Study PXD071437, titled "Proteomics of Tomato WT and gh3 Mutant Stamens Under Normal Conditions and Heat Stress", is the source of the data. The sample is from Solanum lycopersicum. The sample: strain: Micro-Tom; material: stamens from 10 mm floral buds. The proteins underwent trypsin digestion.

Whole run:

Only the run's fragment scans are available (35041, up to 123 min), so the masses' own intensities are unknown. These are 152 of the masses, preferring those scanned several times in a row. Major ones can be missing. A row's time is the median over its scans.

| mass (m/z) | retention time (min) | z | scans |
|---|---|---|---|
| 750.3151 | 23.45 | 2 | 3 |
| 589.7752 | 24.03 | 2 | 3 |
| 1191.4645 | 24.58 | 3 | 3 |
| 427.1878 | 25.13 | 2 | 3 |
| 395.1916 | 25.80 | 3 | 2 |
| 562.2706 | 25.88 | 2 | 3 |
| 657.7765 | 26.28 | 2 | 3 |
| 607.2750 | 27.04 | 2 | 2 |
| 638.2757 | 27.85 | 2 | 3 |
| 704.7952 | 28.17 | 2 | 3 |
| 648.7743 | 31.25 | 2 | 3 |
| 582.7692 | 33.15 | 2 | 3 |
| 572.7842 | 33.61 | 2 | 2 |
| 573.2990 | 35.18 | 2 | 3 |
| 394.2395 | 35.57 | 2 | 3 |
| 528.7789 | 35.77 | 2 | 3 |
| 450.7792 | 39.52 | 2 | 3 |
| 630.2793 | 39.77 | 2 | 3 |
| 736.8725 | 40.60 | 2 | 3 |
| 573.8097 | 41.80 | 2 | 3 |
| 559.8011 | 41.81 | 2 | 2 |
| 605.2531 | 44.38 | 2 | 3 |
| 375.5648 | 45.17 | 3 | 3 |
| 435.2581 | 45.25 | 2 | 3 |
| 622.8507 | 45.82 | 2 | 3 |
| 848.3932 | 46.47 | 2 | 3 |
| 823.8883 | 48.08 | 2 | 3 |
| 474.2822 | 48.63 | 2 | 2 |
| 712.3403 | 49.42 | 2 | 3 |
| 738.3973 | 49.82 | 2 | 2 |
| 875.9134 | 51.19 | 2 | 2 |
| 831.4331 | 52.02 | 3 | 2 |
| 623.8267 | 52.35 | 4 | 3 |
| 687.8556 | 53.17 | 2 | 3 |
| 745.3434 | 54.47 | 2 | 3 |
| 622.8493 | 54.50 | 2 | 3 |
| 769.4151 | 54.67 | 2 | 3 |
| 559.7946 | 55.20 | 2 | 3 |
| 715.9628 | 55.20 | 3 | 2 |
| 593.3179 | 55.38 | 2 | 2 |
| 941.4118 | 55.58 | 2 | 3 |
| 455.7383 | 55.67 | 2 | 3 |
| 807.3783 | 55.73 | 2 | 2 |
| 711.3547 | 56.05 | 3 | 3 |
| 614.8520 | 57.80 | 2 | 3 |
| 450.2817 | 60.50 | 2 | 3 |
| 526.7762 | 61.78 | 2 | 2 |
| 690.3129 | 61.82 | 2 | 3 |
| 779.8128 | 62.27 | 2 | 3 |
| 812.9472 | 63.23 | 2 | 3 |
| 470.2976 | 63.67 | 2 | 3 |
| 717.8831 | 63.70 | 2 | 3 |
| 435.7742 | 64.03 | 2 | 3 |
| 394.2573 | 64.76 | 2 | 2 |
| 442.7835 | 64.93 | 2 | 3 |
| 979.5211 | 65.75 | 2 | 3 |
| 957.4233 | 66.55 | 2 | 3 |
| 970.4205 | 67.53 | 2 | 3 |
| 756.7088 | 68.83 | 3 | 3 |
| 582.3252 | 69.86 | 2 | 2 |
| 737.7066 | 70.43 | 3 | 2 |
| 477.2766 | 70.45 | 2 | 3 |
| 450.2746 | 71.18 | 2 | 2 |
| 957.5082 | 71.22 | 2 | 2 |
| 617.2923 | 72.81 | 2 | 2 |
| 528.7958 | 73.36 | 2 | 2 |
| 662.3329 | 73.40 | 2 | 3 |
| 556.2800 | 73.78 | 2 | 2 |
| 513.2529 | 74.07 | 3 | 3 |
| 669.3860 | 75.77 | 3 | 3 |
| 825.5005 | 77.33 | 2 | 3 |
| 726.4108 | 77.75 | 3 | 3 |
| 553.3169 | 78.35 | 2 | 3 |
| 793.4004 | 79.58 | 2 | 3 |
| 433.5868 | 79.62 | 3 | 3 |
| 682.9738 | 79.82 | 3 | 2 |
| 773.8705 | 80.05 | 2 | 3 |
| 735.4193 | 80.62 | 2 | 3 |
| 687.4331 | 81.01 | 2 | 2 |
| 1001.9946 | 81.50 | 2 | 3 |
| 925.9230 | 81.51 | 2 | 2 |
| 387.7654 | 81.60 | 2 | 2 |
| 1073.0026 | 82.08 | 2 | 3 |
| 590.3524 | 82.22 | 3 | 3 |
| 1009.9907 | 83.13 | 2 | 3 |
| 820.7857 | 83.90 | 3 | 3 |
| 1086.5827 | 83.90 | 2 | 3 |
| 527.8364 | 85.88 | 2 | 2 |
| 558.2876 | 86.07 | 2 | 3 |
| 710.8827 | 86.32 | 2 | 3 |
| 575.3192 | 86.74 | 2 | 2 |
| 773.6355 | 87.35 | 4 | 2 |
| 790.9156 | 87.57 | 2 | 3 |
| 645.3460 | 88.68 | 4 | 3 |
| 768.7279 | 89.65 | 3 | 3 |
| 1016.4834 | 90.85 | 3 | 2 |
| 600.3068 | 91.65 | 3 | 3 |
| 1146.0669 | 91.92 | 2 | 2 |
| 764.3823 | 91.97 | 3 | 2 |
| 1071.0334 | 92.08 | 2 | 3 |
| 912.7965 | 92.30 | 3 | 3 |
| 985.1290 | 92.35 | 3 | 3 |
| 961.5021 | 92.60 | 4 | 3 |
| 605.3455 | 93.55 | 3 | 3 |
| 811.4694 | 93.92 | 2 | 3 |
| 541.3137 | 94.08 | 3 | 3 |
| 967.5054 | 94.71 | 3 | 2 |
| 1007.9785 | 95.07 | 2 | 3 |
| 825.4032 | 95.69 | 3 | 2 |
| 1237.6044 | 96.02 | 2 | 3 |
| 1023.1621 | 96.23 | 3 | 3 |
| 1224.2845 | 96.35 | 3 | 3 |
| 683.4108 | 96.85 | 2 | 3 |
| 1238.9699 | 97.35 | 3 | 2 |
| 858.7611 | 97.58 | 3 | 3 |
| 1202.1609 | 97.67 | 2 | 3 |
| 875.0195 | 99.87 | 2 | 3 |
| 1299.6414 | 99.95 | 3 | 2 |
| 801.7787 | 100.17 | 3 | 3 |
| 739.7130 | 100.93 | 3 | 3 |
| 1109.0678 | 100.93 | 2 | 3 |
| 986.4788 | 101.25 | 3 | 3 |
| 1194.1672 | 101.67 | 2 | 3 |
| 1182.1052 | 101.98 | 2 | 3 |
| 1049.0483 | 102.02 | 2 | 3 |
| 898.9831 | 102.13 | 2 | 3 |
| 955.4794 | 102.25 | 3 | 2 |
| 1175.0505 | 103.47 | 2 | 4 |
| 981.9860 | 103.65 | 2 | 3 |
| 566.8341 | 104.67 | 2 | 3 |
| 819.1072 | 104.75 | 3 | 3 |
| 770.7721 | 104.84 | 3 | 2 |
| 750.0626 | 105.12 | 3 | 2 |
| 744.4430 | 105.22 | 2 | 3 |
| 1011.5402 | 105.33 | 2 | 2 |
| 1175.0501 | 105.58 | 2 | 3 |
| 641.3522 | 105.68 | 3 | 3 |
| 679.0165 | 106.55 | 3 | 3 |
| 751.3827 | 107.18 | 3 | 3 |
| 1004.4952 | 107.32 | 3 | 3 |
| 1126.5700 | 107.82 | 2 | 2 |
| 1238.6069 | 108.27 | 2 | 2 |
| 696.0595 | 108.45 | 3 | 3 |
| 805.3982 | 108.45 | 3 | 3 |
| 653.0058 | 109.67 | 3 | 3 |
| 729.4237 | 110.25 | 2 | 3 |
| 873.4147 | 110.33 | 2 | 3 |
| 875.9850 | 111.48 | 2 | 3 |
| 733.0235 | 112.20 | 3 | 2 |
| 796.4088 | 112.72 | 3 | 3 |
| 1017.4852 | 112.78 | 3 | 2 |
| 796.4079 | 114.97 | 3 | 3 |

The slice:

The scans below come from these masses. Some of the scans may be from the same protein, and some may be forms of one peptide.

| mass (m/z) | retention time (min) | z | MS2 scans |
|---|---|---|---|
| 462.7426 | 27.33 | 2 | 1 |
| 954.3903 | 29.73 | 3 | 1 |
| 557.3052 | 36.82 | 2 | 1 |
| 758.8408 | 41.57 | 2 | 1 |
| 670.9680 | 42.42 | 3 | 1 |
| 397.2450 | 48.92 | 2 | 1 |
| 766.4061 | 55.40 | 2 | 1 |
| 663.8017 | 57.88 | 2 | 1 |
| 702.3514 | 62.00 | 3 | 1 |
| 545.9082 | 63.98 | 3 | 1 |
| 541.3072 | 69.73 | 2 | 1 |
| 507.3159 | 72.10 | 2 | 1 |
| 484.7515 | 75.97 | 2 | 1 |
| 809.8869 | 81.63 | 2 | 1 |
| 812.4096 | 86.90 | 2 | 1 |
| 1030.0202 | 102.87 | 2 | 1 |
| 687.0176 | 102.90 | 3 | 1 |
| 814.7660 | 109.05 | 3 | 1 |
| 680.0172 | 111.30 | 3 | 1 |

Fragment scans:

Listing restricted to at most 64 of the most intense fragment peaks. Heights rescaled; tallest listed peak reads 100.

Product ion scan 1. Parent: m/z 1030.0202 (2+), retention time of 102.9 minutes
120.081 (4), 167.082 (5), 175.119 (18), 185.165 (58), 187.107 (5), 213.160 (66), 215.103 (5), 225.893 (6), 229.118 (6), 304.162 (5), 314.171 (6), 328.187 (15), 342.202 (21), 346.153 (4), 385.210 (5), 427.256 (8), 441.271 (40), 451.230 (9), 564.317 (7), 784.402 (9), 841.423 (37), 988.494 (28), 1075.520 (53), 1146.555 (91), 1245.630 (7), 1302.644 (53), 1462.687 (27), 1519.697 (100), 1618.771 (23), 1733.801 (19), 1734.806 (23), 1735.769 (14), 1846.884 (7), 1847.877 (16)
Rank 1: VILDVGC(+57.02)GVASFGGYLFER (99%)
Annotation:
120.081 4 imm F
167.082 5 ?
175.119 18 y1
185.165 58 a2
187.107 5 int(DV-CO)
213.160 66 b2
215.103 5 int(DV)
225.893 6 ?
229.118 6 int(LD)
304.162 5 y2
314.171 6 ?
328.187 15 int(LDV)
342.202 21 int(ILD)
346.153 4 ?
385.210 5 int(LDVG)
427.256 8 ?
441.271 40 b4
451.230 9 y3
564.317 7 y4
784.402 9 y6
841.423 37 y7
988.494 28 y8
1075.520 53 y9
1146.555 91 y10
1245.630 7 y11
1302.644 53 y12
1462.687 27 y13
1519.697 100 y14
1618.771 23 y15
1733.801 19 y16
1734.806 23 y16 M+1
1735.769 14 ?
1846.884 7 y17
1847.877 16 y17 M+1

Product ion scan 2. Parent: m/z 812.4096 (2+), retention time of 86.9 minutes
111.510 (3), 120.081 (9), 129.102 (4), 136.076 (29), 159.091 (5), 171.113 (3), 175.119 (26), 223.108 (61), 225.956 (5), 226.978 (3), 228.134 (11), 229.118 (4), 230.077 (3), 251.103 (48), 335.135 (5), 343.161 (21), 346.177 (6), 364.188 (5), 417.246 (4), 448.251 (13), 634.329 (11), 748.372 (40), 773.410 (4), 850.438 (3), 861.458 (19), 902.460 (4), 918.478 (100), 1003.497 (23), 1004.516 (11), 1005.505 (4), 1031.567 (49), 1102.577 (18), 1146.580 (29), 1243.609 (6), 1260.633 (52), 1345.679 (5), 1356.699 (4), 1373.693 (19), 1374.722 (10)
Rank 1: SYLNDLGINWSSVR (99%)
Annotation:
111.510 3 ?
120.081 9 ?
129.102 4 ?
136.076 29 imm Y
159.091 5 imm W
171.113 3 int(LG)
175.119 26 y1
223.108 61 a2
225.956 5 ?
226.978 3 ?
228.134 11 int(LN)
229.118 4 int(DL)
230.077 3 int(ND)
251.103 48 b2
335.135 5 ?
343.161 21 int(LND)
346.177 6 b3-H2O
364.188 5 b3
417.246 4 ?
448.251 13 y4
634.329 11 y5
748.372 40 y6
773.410 4 ?
850.438 3 ?
861.458 19 y7
902.460 4 ?
918.478 100 y8
1003.497 23 ?
1004.516 11 ?
1005.505 4 ?
1031.567 49 y9
1102.577 18 ?
1146.580 29 y10
1243.609 6 y11-NH3
1260.633 52 y11
1345.679 5 ?
1356.699 4 y12-NH3
1373.693 19 ?
1374.722 10 ?

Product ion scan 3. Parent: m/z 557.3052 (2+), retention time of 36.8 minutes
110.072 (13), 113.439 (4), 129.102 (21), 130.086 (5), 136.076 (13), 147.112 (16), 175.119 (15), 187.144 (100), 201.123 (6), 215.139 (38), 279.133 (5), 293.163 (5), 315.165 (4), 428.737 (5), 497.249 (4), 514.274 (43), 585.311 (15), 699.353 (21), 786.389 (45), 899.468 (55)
Rank 1: TILSNAPAGNR (99%)
Annotation:
110.072 13 ?
113.439 4 ?
129.102 21 ?
130.086 5 ?
136.076 13 ?
147.112 16 ?
175.119 15 y1
187.144 100 a2
201.123 6 int(LS)
215.139 38 b2
279.133 5 ?
293.163 5 y6²⁺
315.165 4 int(LSN)
428.737 5 ?
497.249 4 y5-NH3
514.274 43 y5
585.311 15 y6
699.353 21 y7
786.389 45 y8
899.468 55 y9

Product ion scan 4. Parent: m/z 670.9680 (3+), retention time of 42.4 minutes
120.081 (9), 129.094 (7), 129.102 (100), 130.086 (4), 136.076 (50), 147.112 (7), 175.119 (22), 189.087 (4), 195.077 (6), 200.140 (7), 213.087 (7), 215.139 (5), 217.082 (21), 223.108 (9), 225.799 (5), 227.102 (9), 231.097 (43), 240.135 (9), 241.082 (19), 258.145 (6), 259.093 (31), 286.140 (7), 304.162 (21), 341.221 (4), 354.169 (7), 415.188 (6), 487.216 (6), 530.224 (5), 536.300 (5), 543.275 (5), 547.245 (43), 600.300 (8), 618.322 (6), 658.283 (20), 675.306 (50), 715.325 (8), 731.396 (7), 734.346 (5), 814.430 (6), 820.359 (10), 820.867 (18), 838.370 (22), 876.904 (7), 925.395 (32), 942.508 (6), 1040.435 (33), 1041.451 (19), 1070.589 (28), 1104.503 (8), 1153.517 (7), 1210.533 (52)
Rank 1: EEIGDEKGLDSYQNEER (99%)
Annotation:
120.081 9 ?
129.094 7 ?
129.102 100 ?
130.086 4 ?
136.076 50 imm Y
147.112 7 ?
175.119 22 y1
189.087 4 ?
195.077 6 ?
200.140 7 ?
213.087 7 ?
215.139 5 ?
217.082 21 ?
223.108 9 ?
225.799 5 ?
227.102 9 ?
231.097 43 a2
240.135 9 int(EK-H2O)
241.082 19 b2-H2O
258.145 6 int(EK)
259.093 31 b2
286.140 7 int(IGD)
304.162 21 y2
341.221 4 ?
354.169 7 b3-H2O
415.188 6 y3-H2O
487.216 6 ?
530.224 5 y4-NH3
536.300 5 ?
543.275 5 ?
547.245 43 y4
600.300 8 ?
618.322 6 ?
658.283 20 y5-NH3
675.306 50 y5
715.325 8 ?
731.396 7 ?
734.346 5 y12²⁺
814.430 6 ?
820.359 10 y14²⁺
820.867 18 y14²⁺ M+1
838.370 22 y6
876.904 7 y15²⁺
925.395 32 y7
942.508 6 ?
1040.435 33 y8
1041.451 19 ?
1070.589 28 ?
1104.503 8 ?
1153.517 7 y9
1210.533 52 y10

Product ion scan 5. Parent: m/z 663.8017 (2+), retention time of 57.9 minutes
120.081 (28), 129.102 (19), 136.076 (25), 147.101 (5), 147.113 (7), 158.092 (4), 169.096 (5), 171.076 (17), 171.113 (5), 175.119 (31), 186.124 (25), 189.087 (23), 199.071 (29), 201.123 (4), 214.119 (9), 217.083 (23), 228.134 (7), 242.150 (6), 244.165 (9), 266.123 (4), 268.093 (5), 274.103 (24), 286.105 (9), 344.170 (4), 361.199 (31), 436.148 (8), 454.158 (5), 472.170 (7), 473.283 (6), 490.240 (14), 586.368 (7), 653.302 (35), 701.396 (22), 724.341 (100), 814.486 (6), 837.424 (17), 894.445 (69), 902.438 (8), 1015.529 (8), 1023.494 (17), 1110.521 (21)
Rank 1: ESSEGIAYEWR (99%)
Annotation:
120.081 28 ?
129.102 19 ?
136.076 25 imm Y
147.101 5 ?
147.113 7 ?
158.092 4 y1-NH3
169.096 5 ?
171.076 17 ?
171.113 5 int(GI)
175.119 31 y1
186.124 25 ?
189.087 23 a2
199.071 29 b2-H2O
201.123 4 ?
214.119 9 ?
217.083 23 b2
228.134 7 ?
242.150 6 int(GIA)
244.165 9 ?
266.123 4 ?
268.093 5 ?
274.103 24 int(SEG)
286.105 9 b3-H2O
344.170 4 y2-NH3
361.199 31 y2
436.148 8 ?
454.158 5 ?
472.170 7 b5-H2O
473.283 6 ?
490.240 14 y3
586.368 7 ?
653.302 35 y4
701.396 22 ?
724.341 100 y5
814.486 6 ?
837.424 17 y6
894.445 69 y7
902.438 8 ?
1015.529 8 ?
1023.494 17 y8
1110.521 21 y9

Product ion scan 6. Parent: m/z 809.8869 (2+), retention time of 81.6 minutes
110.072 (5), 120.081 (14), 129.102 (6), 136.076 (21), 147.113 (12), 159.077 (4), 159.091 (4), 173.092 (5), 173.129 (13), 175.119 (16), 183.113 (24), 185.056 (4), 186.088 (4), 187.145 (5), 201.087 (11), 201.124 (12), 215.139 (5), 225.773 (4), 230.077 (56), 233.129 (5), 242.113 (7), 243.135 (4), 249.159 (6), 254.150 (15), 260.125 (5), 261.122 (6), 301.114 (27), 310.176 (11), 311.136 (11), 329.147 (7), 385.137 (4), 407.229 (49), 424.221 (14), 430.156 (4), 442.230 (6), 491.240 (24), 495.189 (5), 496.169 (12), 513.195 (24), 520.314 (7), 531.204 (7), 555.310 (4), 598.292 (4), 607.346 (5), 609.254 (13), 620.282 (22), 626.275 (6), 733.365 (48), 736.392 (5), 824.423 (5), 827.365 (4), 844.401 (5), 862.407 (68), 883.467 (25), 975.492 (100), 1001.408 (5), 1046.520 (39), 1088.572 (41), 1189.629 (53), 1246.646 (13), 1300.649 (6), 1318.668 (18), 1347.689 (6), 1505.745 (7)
Rank 1: DNAETILEIENMAR (99%)
Annotation:
110.072 5 ?
120.081 14 ?
129.102 6 ?
136.076 21 ?
147.113 12 ?
159.077 4 ?
159.091 4 ?
173.092 5 int(AE-CO)
173.129 13 ?
175.119 16 y1
183.113 24 ?
185.056 4 ?
186.088 4 int(NA)
187.145 5 int(TI-CO)
201.087 11 int(AE)
201.124 12 ?
215.139 5 int(TI)
225.773 4 ?
230.077 56 b2
233.129 5 ?
242.113 7 ?
243.135 4 int(LE)
249.159 6 ?
254.150 15 ?
260.125 5 ?
261.122 6 ?
301.114 27 b3
310.176 11 ?
311.136 11 ?
329.147 7 ?
385.137 4 ?
407.229 49 ?
424.221 14 ?
430.156 4 b4
442.230 6 ?
491.240 24 y4
495.189 5 ?
496.169 12 ?
513.195 24 b5-H2O
520.314 7 ?
531.204 7 b5
555.310 4 ?
598.292 4 ?
607.346 5 ?
609.254 13 ?
620.282 22 y5
626.275 6 b6-H2O
733.365 48 y6
736.392 5 ?
824.423 5 ?
827.365 4 ?
844.401 5 y7-H2O
862.407 68 y7
883.467 25 ?
975.492 100 y8
1001.408 5 ?
1046.520 39 ?
1088.572 41 y9
1189.629 53 y10
1246.646 13 ?
1300.649 6 y11-H2O
1318.668 18 y11
1347.689 6 ?
1505.745 7 ?
Likely interfering peptide: ISATSIYFESLPYK (2+), giving 147.113: y1; 201.124: b2; 310.176: y2; 407.229: y3; 520.314: y4; 607.346: y5; 736.392: b7; 1046.520: y8; 1347.689: y11; 1505.745: y13

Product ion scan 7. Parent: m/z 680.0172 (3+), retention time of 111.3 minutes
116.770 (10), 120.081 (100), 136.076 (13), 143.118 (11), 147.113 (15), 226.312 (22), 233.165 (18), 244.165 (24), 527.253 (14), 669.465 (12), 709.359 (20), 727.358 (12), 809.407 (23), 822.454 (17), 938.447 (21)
Rank 1: NPSEVVTIFIEDYVSTPK (90%)
Annotation:
116.770 10 ?
120.081 100 imm F
136.076 13 imm Y
143.118 11 ?
147.113 15 y1
226.312 22 ?
233.165 18 ?
244.165 24 y2
527.253 14 b5
669.465 12 ?
709.359 20 b7-H2O
727.358 12 b7
809.407 23 y7
822.454 17 ?
938.447 21 y8

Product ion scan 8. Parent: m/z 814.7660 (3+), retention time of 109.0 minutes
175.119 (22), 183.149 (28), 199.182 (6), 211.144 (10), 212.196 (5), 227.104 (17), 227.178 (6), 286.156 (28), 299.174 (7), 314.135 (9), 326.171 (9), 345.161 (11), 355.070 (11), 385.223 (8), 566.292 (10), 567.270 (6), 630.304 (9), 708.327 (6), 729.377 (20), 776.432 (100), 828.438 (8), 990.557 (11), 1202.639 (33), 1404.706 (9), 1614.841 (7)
Rank 1: VWVMNVVPIDSPDTLPIIYDR (99%)
Annotation:
175.119 22 y1
183.149 28 int(PI-CO)
199.182 6 ?
211.144 10 int(PI)
212.196 5 ?
227.104 17 y3²⁺
227.178 6 ?
286.156 28 b2
299.174 7 ?
314.135 9 int(PDT)
326.171 9 int(PID)
345.161 11 int(VMN)
355.070 11 ?
385.223 8 b3
566.292 10 y4
567.270 6 ?
630.304 9 b5
708.327 6 ?
729.377 20 b6
776.432 100 y6
828.438 8 b7
990.557 11 y8
1202.639 33 y10
1404.706 9 y12
1614.841 7 y14

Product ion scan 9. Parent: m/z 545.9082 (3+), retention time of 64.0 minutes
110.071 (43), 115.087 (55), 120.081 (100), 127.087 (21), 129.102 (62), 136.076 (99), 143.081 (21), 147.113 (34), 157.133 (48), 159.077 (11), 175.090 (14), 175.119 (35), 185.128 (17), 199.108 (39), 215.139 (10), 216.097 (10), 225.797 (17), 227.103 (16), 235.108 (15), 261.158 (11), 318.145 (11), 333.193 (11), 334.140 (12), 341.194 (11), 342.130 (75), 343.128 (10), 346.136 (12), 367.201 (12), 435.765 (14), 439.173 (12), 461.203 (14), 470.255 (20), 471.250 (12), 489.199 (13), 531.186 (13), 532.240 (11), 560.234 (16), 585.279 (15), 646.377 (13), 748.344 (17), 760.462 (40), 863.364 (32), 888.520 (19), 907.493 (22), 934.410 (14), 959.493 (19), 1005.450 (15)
Rank 1: AAPEDFAADYDHWK (99%)
Annotation:
110.071 43 imm H
115.087 55 a2
120.081 100 imm F
127.087 21 ?
129.102 62 y1-H2O
136.076 99 imm Y
143.081 21 b2
147.113 34 y1
157.133 48 ?
159.077 11 ?
175.090 14 ?
175.119 35 ?
185.128 17 ?
199.108 39 int(PE-CO)
215.139 10 ?
216.097 10 ?
225.797 17 ?
227.103 16 int(PE)
235.108 15 ?
261.158 11 ?
318.145 11 ?
333.193 11 y2
334.140 12 int(DFA)
341.194 11 ?
342.130 75 int(PED)
343.128 10 ?
346.136 12 ?
367.201 12 ?
435.765 14 ?
439.173 12 int(DHW)
461.203 14 ?
470.255 20 y3
471.250 12 ?
489.199 13 int(PEDF)
531.186 13 int(DYDH)
532.240 11 ?
560.234 16 int(PEDFA)
585.279 15 y4
646.377 13 ?
748.344 17 y5
760.462 40 ?
863.364 32 y6
888.520 19 ?
907.493 22 ?
934.410 14 y7
959.493 19 ?
1005.450 15 y8

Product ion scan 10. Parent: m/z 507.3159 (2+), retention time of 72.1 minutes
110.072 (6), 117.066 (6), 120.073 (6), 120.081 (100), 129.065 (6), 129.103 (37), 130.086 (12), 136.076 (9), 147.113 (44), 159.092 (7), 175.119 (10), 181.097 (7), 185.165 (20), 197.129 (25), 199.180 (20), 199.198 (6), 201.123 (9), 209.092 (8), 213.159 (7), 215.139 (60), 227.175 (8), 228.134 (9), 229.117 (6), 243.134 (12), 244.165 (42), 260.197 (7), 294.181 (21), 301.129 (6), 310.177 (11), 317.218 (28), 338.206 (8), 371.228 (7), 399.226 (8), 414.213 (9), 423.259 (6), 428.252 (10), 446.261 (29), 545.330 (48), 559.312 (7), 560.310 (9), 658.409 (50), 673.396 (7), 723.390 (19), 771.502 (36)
Rank 1: EIILVEGLK (99%)
Annotation:
110.072 6 ?
117.066 6 ?
120.073 6 ?
120.081 100 ?
129.065 6 ?
129.103 37 y1-H2O
130.086 12 y1-NH3
136.076 9 ?
147.113 44 y1
159.092 7 ?
175.119 10 ?
181.097 7 ?
185.165 20 int(LV-CO)
197.129 25 ?
199.180 20 int(II-CO)
199.198 6 ?
201.123 9 int(VE-CO)
209.092 8 ?
213.159 7 int(LV)
215.139 60 a2
227.175 8 int(II)
228.134 9 ?
229.117 6 int(VE)
243.134 12 b2
244.165 42 ?
260.197 7 y2
294.181 21 ?
301.129 6 ?
310.177 11 ?
317.218 28 y3
338.206 8 b3-H2O
371.228 7 ?
399.226 8 int(LVEG)
414.213 9 ?
423.259 6 ?
428.252 10 y4-H2O
446.261 29 y4
545.330 48 y5
559.312 7 ?
560.310 9 ?
658.409 50 y6
673.396 7 ?
723.390 19 ?
771.502 36 y7

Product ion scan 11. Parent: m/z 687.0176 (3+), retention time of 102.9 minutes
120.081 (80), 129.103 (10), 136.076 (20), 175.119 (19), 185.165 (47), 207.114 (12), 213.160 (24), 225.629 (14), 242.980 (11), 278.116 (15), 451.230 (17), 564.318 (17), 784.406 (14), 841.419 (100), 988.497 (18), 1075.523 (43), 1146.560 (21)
Same neutral mass as scan 1, at another charge and at about the same time. Shared peaks include scan 1's y1, y3, y4, y6, y7, y8, y9 and y10.
Rank 1: VILDVGC(+57.02)GVASFGGYLFER (99%)
Annotation:
120.081 80 imm F
129.103 10 ?
136.076 20 imm Y
175.119 19 y1
185.165 47 a2
207.114 12 ?
213.160 24 b2
225.629 14 ?
242.980 11 ?
278.116 15 int(GGY)
451.230 17 y3
564.318 17 y4
784.406 14 y6
841.419 100 y7
988.497 18 y8
1075.523 43 y9
1146.560 21 y10

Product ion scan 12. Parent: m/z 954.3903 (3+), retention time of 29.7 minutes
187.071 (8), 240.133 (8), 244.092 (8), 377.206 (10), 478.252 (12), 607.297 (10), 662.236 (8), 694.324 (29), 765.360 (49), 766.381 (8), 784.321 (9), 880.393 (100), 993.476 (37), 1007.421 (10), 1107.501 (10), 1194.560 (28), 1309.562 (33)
Rank 1: EKDSTSGDGESDTGGEDSNLDASETTEK (90%)
Annotation:
187.071 8 int(GE)
240.133 8 b2-H2O
244.092 8 int(GGE)
377.206 10 y3
478.252 12 y4
607.297 10 y5
662.236 8 ?
694.324 29 y6
765.360 49 y7
766.381 8 ?
784.321 9 ?
880.393 100 y8
993.476 37 y9
1007.421 10 ?
1107.501 10 y10
1194.560 28 y11
1309.562 33 y12

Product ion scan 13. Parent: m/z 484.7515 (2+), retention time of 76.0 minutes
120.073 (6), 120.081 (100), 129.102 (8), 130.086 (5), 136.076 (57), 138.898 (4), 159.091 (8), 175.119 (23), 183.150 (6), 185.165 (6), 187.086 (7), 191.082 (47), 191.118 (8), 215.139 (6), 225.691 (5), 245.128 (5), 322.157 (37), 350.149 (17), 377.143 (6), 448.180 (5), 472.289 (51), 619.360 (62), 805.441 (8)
Rank 1: YWFPISR (98%)
Annotation:
120.073 6 ?
120.081 100 imm F
129.102 8 ?
130.086 5 ?
136.076 57 imm Y
138.898 4 ?
159.091 8 imm W
175.119 23 y1
183.150 6 ?
185.165 6 ?
187.086 7 ?
191.082 47 ?
191.118 8 ?
215.139 6 ?
225.691 5 ?
245.128 5 y2-NH3
322.157 37 a2
350.149 17 b2
377.143 6 ?
448.180 5 ?
472.289 51 y4
619.360 62 y5
805.441 8 y6

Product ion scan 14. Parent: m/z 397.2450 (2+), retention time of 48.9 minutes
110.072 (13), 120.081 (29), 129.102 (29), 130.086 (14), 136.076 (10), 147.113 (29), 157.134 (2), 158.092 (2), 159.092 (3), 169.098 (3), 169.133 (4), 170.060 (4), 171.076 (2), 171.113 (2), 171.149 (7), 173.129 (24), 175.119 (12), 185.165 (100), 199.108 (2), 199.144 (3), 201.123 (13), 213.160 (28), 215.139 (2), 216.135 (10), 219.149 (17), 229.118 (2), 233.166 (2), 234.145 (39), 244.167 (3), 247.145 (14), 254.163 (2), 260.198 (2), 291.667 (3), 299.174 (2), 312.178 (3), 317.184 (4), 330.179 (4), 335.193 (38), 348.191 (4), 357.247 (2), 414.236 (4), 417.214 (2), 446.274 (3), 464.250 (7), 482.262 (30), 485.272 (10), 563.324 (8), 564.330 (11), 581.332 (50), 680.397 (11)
Rank 1: LVVFTSK (99%)
Annotation:
110.072 13 ?
120.081 29 imm F
129.102 29 y1-H2O
130.086 14 y1-NH3
136.076 10 ?
147.113 29 y1
157.134 2 ?
158.092 2 ?
159.092 3 ?
169.098 3 ?
169.133 4 ?
170.060 4 ?
171.076 2 ?
171.113 2 ?
171.149 7 int(VV-CO)
173.129 24 ?
175.119 12 ?
185.165 100 a2
199.108 2 ?
199.144 3 int(VV)
201.123 13 ?
213.160 28 b2
215.139 2 ?
216.135 10 y2-H2O
219.149 17 int(VF-CO)
229.118 2 ?
233.166 2 ?
234.145 39 y2
244.167 3 ?
247.145 14 int(VF)
254.163 2 ?
260.198 2 ?
291.667 3 ?
299.174 2 ?
312.178 3 ?
317.184 4 y3-H2O
330.179 4 int(VFT-H2O)
335.193 38 y3
348.191 4 int(VFT)
357.247 2 ?
414.236 4 ?
417.214 2 ?
446.274 3 ?
464.250 7 y4-H2O
482.262 30 y4
485.272 10 ?
563.324 8 y5-H2O
564.330 11 ?
581.332 50 y5
680.397 11 y6

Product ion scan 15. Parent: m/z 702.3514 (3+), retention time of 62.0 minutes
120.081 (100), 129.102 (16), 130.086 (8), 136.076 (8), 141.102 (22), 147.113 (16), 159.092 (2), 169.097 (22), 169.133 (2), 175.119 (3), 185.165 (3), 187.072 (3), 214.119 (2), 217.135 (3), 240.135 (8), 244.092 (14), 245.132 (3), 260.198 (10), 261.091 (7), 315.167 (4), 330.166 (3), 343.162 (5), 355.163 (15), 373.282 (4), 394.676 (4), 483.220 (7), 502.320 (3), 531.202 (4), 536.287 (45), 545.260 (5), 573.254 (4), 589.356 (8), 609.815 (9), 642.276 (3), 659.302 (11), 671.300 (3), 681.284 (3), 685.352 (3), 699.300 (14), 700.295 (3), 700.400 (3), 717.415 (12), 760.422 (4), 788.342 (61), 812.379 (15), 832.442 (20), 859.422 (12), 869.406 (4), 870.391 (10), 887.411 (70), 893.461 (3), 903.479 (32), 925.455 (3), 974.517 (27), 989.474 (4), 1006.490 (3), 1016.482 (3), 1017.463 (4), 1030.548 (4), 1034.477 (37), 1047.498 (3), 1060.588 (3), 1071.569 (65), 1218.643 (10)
Rank 1: KGETENEVFPAADQSEILK (99%)
Annotation:
120.081 100 imm F
129.102 16 y1-H2O
130.086 8 y1-NH3
136.076 8 ?
141.102 22 ?
147.113 16 y1
159.092 2 ?
169.097 22 b2-NH3
169.133 2 ?
175.119 3 ?
185.165 3 ?
187.072 3 int(GE)
214.119 2 ?
217.135 3 ?
240.135 8 int(PAA)
244.092 14 int(EN)
245.132 3 ?
260.198 10 y2
261.091 7 ?
315.167 4 b3
330.166 3 int(SEI)
343.162 5 int(NEV)
355.163 15 int(PAAD)
373.282 4 y3
394.676 4 b7²⁺
483.220 7 int(PAADQ)
502.320 3 y4
531.202 4 ?
536.287 45 y10²⁺
545.260 5 b5
573.254 4 ?
589.356 8 y5
609.815 9 y11²⁺
642.276 3 b6-NH3
659.302 11 b6
671.300 3 ?
681.284 3 ?
685.352 3 ?
699.300 14 ?
700.295 3 ?
700.400 3 ?
717.415 12 y6
760.422 4 ?
788.342 61 b7
812.379 15 ?
832.442 20 y7
859.422 12 a8
869.406 4 b8-H2O
870.391 10 b8-NH3
887.411 70 b8
893.461 3 ?
903.479 32 y8
925.455 3 ?
974.517 27 y9
989.474 4 ?
1006.490 3 a9
1016.482 3 ?
1017.463 4 b9-NH3
1030.548 4 ?
1034.477 37 b9
1047.498 3 ?
1060.588 3 ?
1071.569 65 y10
1218.643 10 y11

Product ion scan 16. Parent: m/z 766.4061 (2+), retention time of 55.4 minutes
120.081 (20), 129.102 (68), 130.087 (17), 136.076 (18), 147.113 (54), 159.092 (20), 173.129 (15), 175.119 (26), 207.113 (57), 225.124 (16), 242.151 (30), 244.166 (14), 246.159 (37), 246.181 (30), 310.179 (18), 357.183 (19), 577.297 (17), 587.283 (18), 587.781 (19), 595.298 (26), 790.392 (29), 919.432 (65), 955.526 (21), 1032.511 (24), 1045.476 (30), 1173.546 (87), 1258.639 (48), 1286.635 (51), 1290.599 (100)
Rank 1: SFWRPNQEQIVK (90%)
Annotation:
120.081 20 imm F
129.102 68 y1-H2O
130.087 17 y1-NH3
136.076 18 ?
147.113 54 y1
159.092 20 imm W
173.129 15 ?
175.119 26 ?
207.113 57 a2
225.124 16 ?
242.151 30 int(QI)
244.166 14 ?
246.159 37 ?
246.181 30 y2
310.179 18 ?
357.183 19 ?
577.297 17 b4
587.283 18 b9²⁺
587.781 19 b9²⁺ M+1
595.298 26 ?
790.392 29 ?
919.432 65 ?
955.526 21 y8
1032.511 24 ?
1045.476 30 b8
1173.546 87 b9
1258.639 48 a10
1286.635 51 b10
1290.599 100 ?

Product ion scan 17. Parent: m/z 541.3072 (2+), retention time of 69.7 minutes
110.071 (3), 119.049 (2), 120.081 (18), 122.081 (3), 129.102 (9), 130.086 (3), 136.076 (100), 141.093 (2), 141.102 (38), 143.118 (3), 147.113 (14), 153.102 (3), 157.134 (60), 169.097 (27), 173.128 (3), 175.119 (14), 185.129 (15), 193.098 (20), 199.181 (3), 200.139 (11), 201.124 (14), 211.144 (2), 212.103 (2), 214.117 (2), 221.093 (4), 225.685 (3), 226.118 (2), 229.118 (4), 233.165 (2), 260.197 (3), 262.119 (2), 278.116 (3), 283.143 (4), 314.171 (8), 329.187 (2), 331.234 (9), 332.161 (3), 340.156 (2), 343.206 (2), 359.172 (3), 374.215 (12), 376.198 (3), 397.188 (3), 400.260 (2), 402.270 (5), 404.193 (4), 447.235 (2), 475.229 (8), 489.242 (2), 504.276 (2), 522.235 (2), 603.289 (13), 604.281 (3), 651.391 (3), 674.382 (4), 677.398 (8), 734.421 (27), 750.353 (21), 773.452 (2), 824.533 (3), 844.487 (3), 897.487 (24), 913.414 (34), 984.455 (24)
Rank 1: AIYGGFAAALK (99%)
Annotation:
110.071 3 ?
119.049 2 ?
120.081 18 imm F
122.081 3 ?
129.102 9 y1-H2O
130.086 3 y1-NH3
136.076 100 imm Y
141.093 2 ?
141.102 38 ?
143.118 3 ?
147.113 14 y1
153.102 3 ?
157.134 60 a2
169.097 27 ?
173.128 3 ?
175.119 14 ?
185.129 15 b2
193.098 20 int(YG-CO)
199.181 3 ?
200.139 11 ?
201.124 14 ?
211.144 2 ?
212.103 2 ?
214.117 2 ?
221.093 4 int(YG)
225.685 3 ?
226.118 2 ?
229.118 4 ?
233.165 2 ?
260.197 3 y2
262.119 2 int(GGF)
278.116 3 int(YGG)
283.143 4 ?
314.171 8 ?
329.187 2 ?
331.234 9 y3
332.161 3 ?
340.156 2 ?
343.206 2 ?
359.172 3 ?
374.215 12 ?
376.198 3 ?
397.188 3 ?
400.260 2 ?
402.270 5 y4
404.193 4 ?
447.235 2 ?
475.229 8 ?
489.242 2 ?
504.276 2 ?
522.235 2 ?
603.289 13 ?
604.281 3 ?
651.391 3 ?
674.382 4 ?
677.398 8 y7
734.421 27 y8
750.353 21 ?
773.452 2 ?
824.533 3 ?
844.487 3 ?
897.487 24 y9
913.414 34 ?
984.455 24 ?

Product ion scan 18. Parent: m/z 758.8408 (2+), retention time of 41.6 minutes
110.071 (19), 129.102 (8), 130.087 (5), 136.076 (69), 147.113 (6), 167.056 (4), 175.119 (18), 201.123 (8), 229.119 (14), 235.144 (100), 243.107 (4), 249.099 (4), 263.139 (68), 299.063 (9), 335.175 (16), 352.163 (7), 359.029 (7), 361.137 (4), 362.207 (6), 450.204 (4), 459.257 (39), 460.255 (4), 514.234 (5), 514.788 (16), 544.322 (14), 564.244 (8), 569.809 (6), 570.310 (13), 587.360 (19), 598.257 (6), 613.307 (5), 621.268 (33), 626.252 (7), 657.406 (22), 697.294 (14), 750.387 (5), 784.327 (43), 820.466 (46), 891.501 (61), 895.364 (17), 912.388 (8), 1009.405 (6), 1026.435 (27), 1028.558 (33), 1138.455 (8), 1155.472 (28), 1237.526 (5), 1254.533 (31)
Rank 1: YVVENQYGNDGMK (99%)
Annotation:
110.071 19 ?
129.102 8 y1-H2O
130.087 5 y1-NH3
136.076 69 imm Y
147.113 6 y1
167.056 4 ?
175.119 18 ?
201.123 8 int(VE-CO)
229.119 14 int(VE)
235.144 100 a2
243.107 4 int(NQ)
249.099 4 ?
263.139 68 b2
299.063 9 ?
335.175 16 y3
352.163 7 ?
359.029 7 ?
361.137 4 ?
362.207 6 b3
450.204 4 y4
459.257 39 ?
460.255 4 ?
514.234 5 ?
514.788 16 ?
544.322 14 ?
564.244 8 y5
569.809 6 ?
570.310 13 ?
587.360 19 ?
598.257 6 ?
613.307 5 ?
621.268 33 y6
626.252 7 ?
657.406 22 ?
697.294 14 ?
750.387 5 ?
784.327 43 y7
820.466 46 ?
891.501 61 ?
895.364 17 y8-NH3
912.388 8 y8
1009.405 6 y9-NH3
1026.435 27 y9
1028.558 33 ?
1138.455 8 y10-NH3
1155.472 28 y10
1237.526 5 y11-NH3
1254.533 31 y11
Likely interfering peptide: GSTDQHAYIQQLR (2+), giving 175.119: y1; 361.137: b4; 544.322: y4; 626.252: b6; 657.406: y5; 697.294: b7; 820.466: y6; 891.501: y7; 1028.558: y8

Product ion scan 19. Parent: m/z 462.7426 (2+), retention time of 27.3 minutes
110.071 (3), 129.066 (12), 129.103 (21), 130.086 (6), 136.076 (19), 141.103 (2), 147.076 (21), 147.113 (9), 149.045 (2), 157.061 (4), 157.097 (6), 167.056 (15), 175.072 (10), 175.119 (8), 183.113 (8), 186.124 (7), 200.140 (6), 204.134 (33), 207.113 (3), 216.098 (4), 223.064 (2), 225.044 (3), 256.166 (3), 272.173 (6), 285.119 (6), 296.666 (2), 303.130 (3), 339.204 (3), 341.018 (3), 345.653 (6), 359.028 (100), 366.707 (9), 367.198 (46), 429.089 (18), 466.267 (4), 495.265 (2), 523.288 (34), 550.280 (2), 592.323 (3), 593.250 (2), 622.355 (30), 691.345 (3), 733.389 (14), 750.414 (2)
Rank 1: SSQVGVYGK (99%)
Annotation:
110.071 3 ?
129.066 12 ?
129.103 21 y1-H2O
130.086 6 y1-NH3
136.076 19 imm Y
141.103 2 ?
147.076 21 a2
147.113 9 y1
149.045 2 ?
157.061 4 b2-H2O
157.097 6 int(VG)
167.056 15 ?
175.072 10 b2
175.119 8 ?
183.113 8 ?
186.124 7 y2-H2O
200.140 6 ?
204.134 33 y2
207.113 3 ?
216.098 4 int(SQ)
223.064 2 ?
225.044 3 ?
256.166 3 int(VGV)
272.173 6 ?
285.119 6 b3-H2O
296.666 2 ?
303.130 3 b3
339.204 3 ?
341.018 3 ?
345.653 6 ?
359.028 100 ?
366.707 9 ?
367.198 46 y3
429.089 18 ?
466.267 4 y4
495.265 2 ?
523.288 34 y5
550.280 2 ?
592.323 3 ?
593.250 2 ?
622.355 30 y6
691.345 3 ?
733.389 14 y7-NH3
750.414 2 y7

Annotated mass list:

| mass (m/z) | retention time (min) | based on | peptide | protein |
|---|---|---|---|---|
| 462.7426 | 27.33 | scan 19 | SSQVGVYGK | Methyltransferase (A0A3Q7G6U9) |
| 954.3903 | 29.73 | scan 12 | EKDSTSGDGESDTGGEDSNLDASETTEK | Methyltransferase (A0A3Q7G6U9) |
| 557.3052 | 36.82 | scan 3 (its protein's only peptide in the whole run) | TILSNAPAGNR | demethylphylloquinone reductase (A0A3Q7FJ59) (rests on one peptide) |
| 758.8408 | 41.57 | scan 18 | YVVENQYGNDGMK | Uncharacterized protein (A0A3Q7FBU4) |
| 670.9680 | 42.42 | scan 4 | EEIGDEKGLDSYQNEER | Methyltransferase (A0A3Q7G6U9) |
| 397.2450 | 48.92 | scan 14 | LVVFTSK | Uncharacterized protein (A0A3Q7FBU4) |
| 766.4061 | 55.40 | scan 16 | SFWRPNQEQIVK | Methyltransferase (A0A3Q7G6U9) |
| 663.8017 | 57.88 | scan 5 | ESSEGIAYEWR | a variant or close relative of Uncharacterized protein (A0A3Q7FBU4) |
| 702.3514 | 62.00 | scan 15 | KGETENEVFPAADQSEILK | Methyltransferase (A0A3Q7G6U9) |
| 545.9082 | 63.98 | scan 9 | AAPEDFAADYDHWK | Methyltransferase (A0A3Q7G6U9) |
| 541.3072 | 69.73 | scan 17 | AIYGGFAAALK | Methyltransferase (A0A3Q7G6U9) |
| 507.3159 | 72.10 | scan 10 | EIILVEGLK | Uncharacterized protein (A0A3Q7ES58) |
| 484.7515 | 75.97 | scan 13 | YWFPISR | Uncharacterized protein (A0A3Q7FBU4) |
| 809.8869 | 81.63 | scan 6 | DNAETILEIENMAR | Methyltransferase (A0A3Q7G6U9) |
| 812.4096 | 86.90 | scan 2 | SYLNDLGINWSSVR | Methyltransferase (A0A3Q7G6U9) |
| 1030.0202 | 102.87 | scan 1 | VILDVGC(+57.02)GVASFGGYLFER | Methyltransferase (A0A3Q7G6U9) |
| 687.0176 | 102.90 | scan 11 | VILDVGC(+57.02)GVASFGGYLFER | Methyltransferase (A0A3Q7G6U9) |
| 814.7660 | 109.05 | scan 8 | VWVMNVVPIDSPDTLPIIYDR | Methyltransferase (A0A3Q7G6U9) |
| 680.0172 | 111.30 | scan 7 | NPSEVVTIFIEDYVSTPK | Uncharacterized protein (A0A3Q7FBU4) |

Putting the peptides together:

- Scans 1, 2, 4, 6, 8, 9, 11, 12, 15, 16, 17 and 19: 11 peptides of Methyltransferase (LOC101252680, A0A3Q7G6U9). These scans cover residues 92-108, 152-179, 182-200, 364-382, 576-598, 604-617, 624-634, 638-658, 717-730 and 753-764 of its 768 residues.
- Scans 5, 7, 13, 14 and 18: 5 peptides of Uncharacterized protein (LOC101263954, A0A3Q7FBU4) or of its close relatives.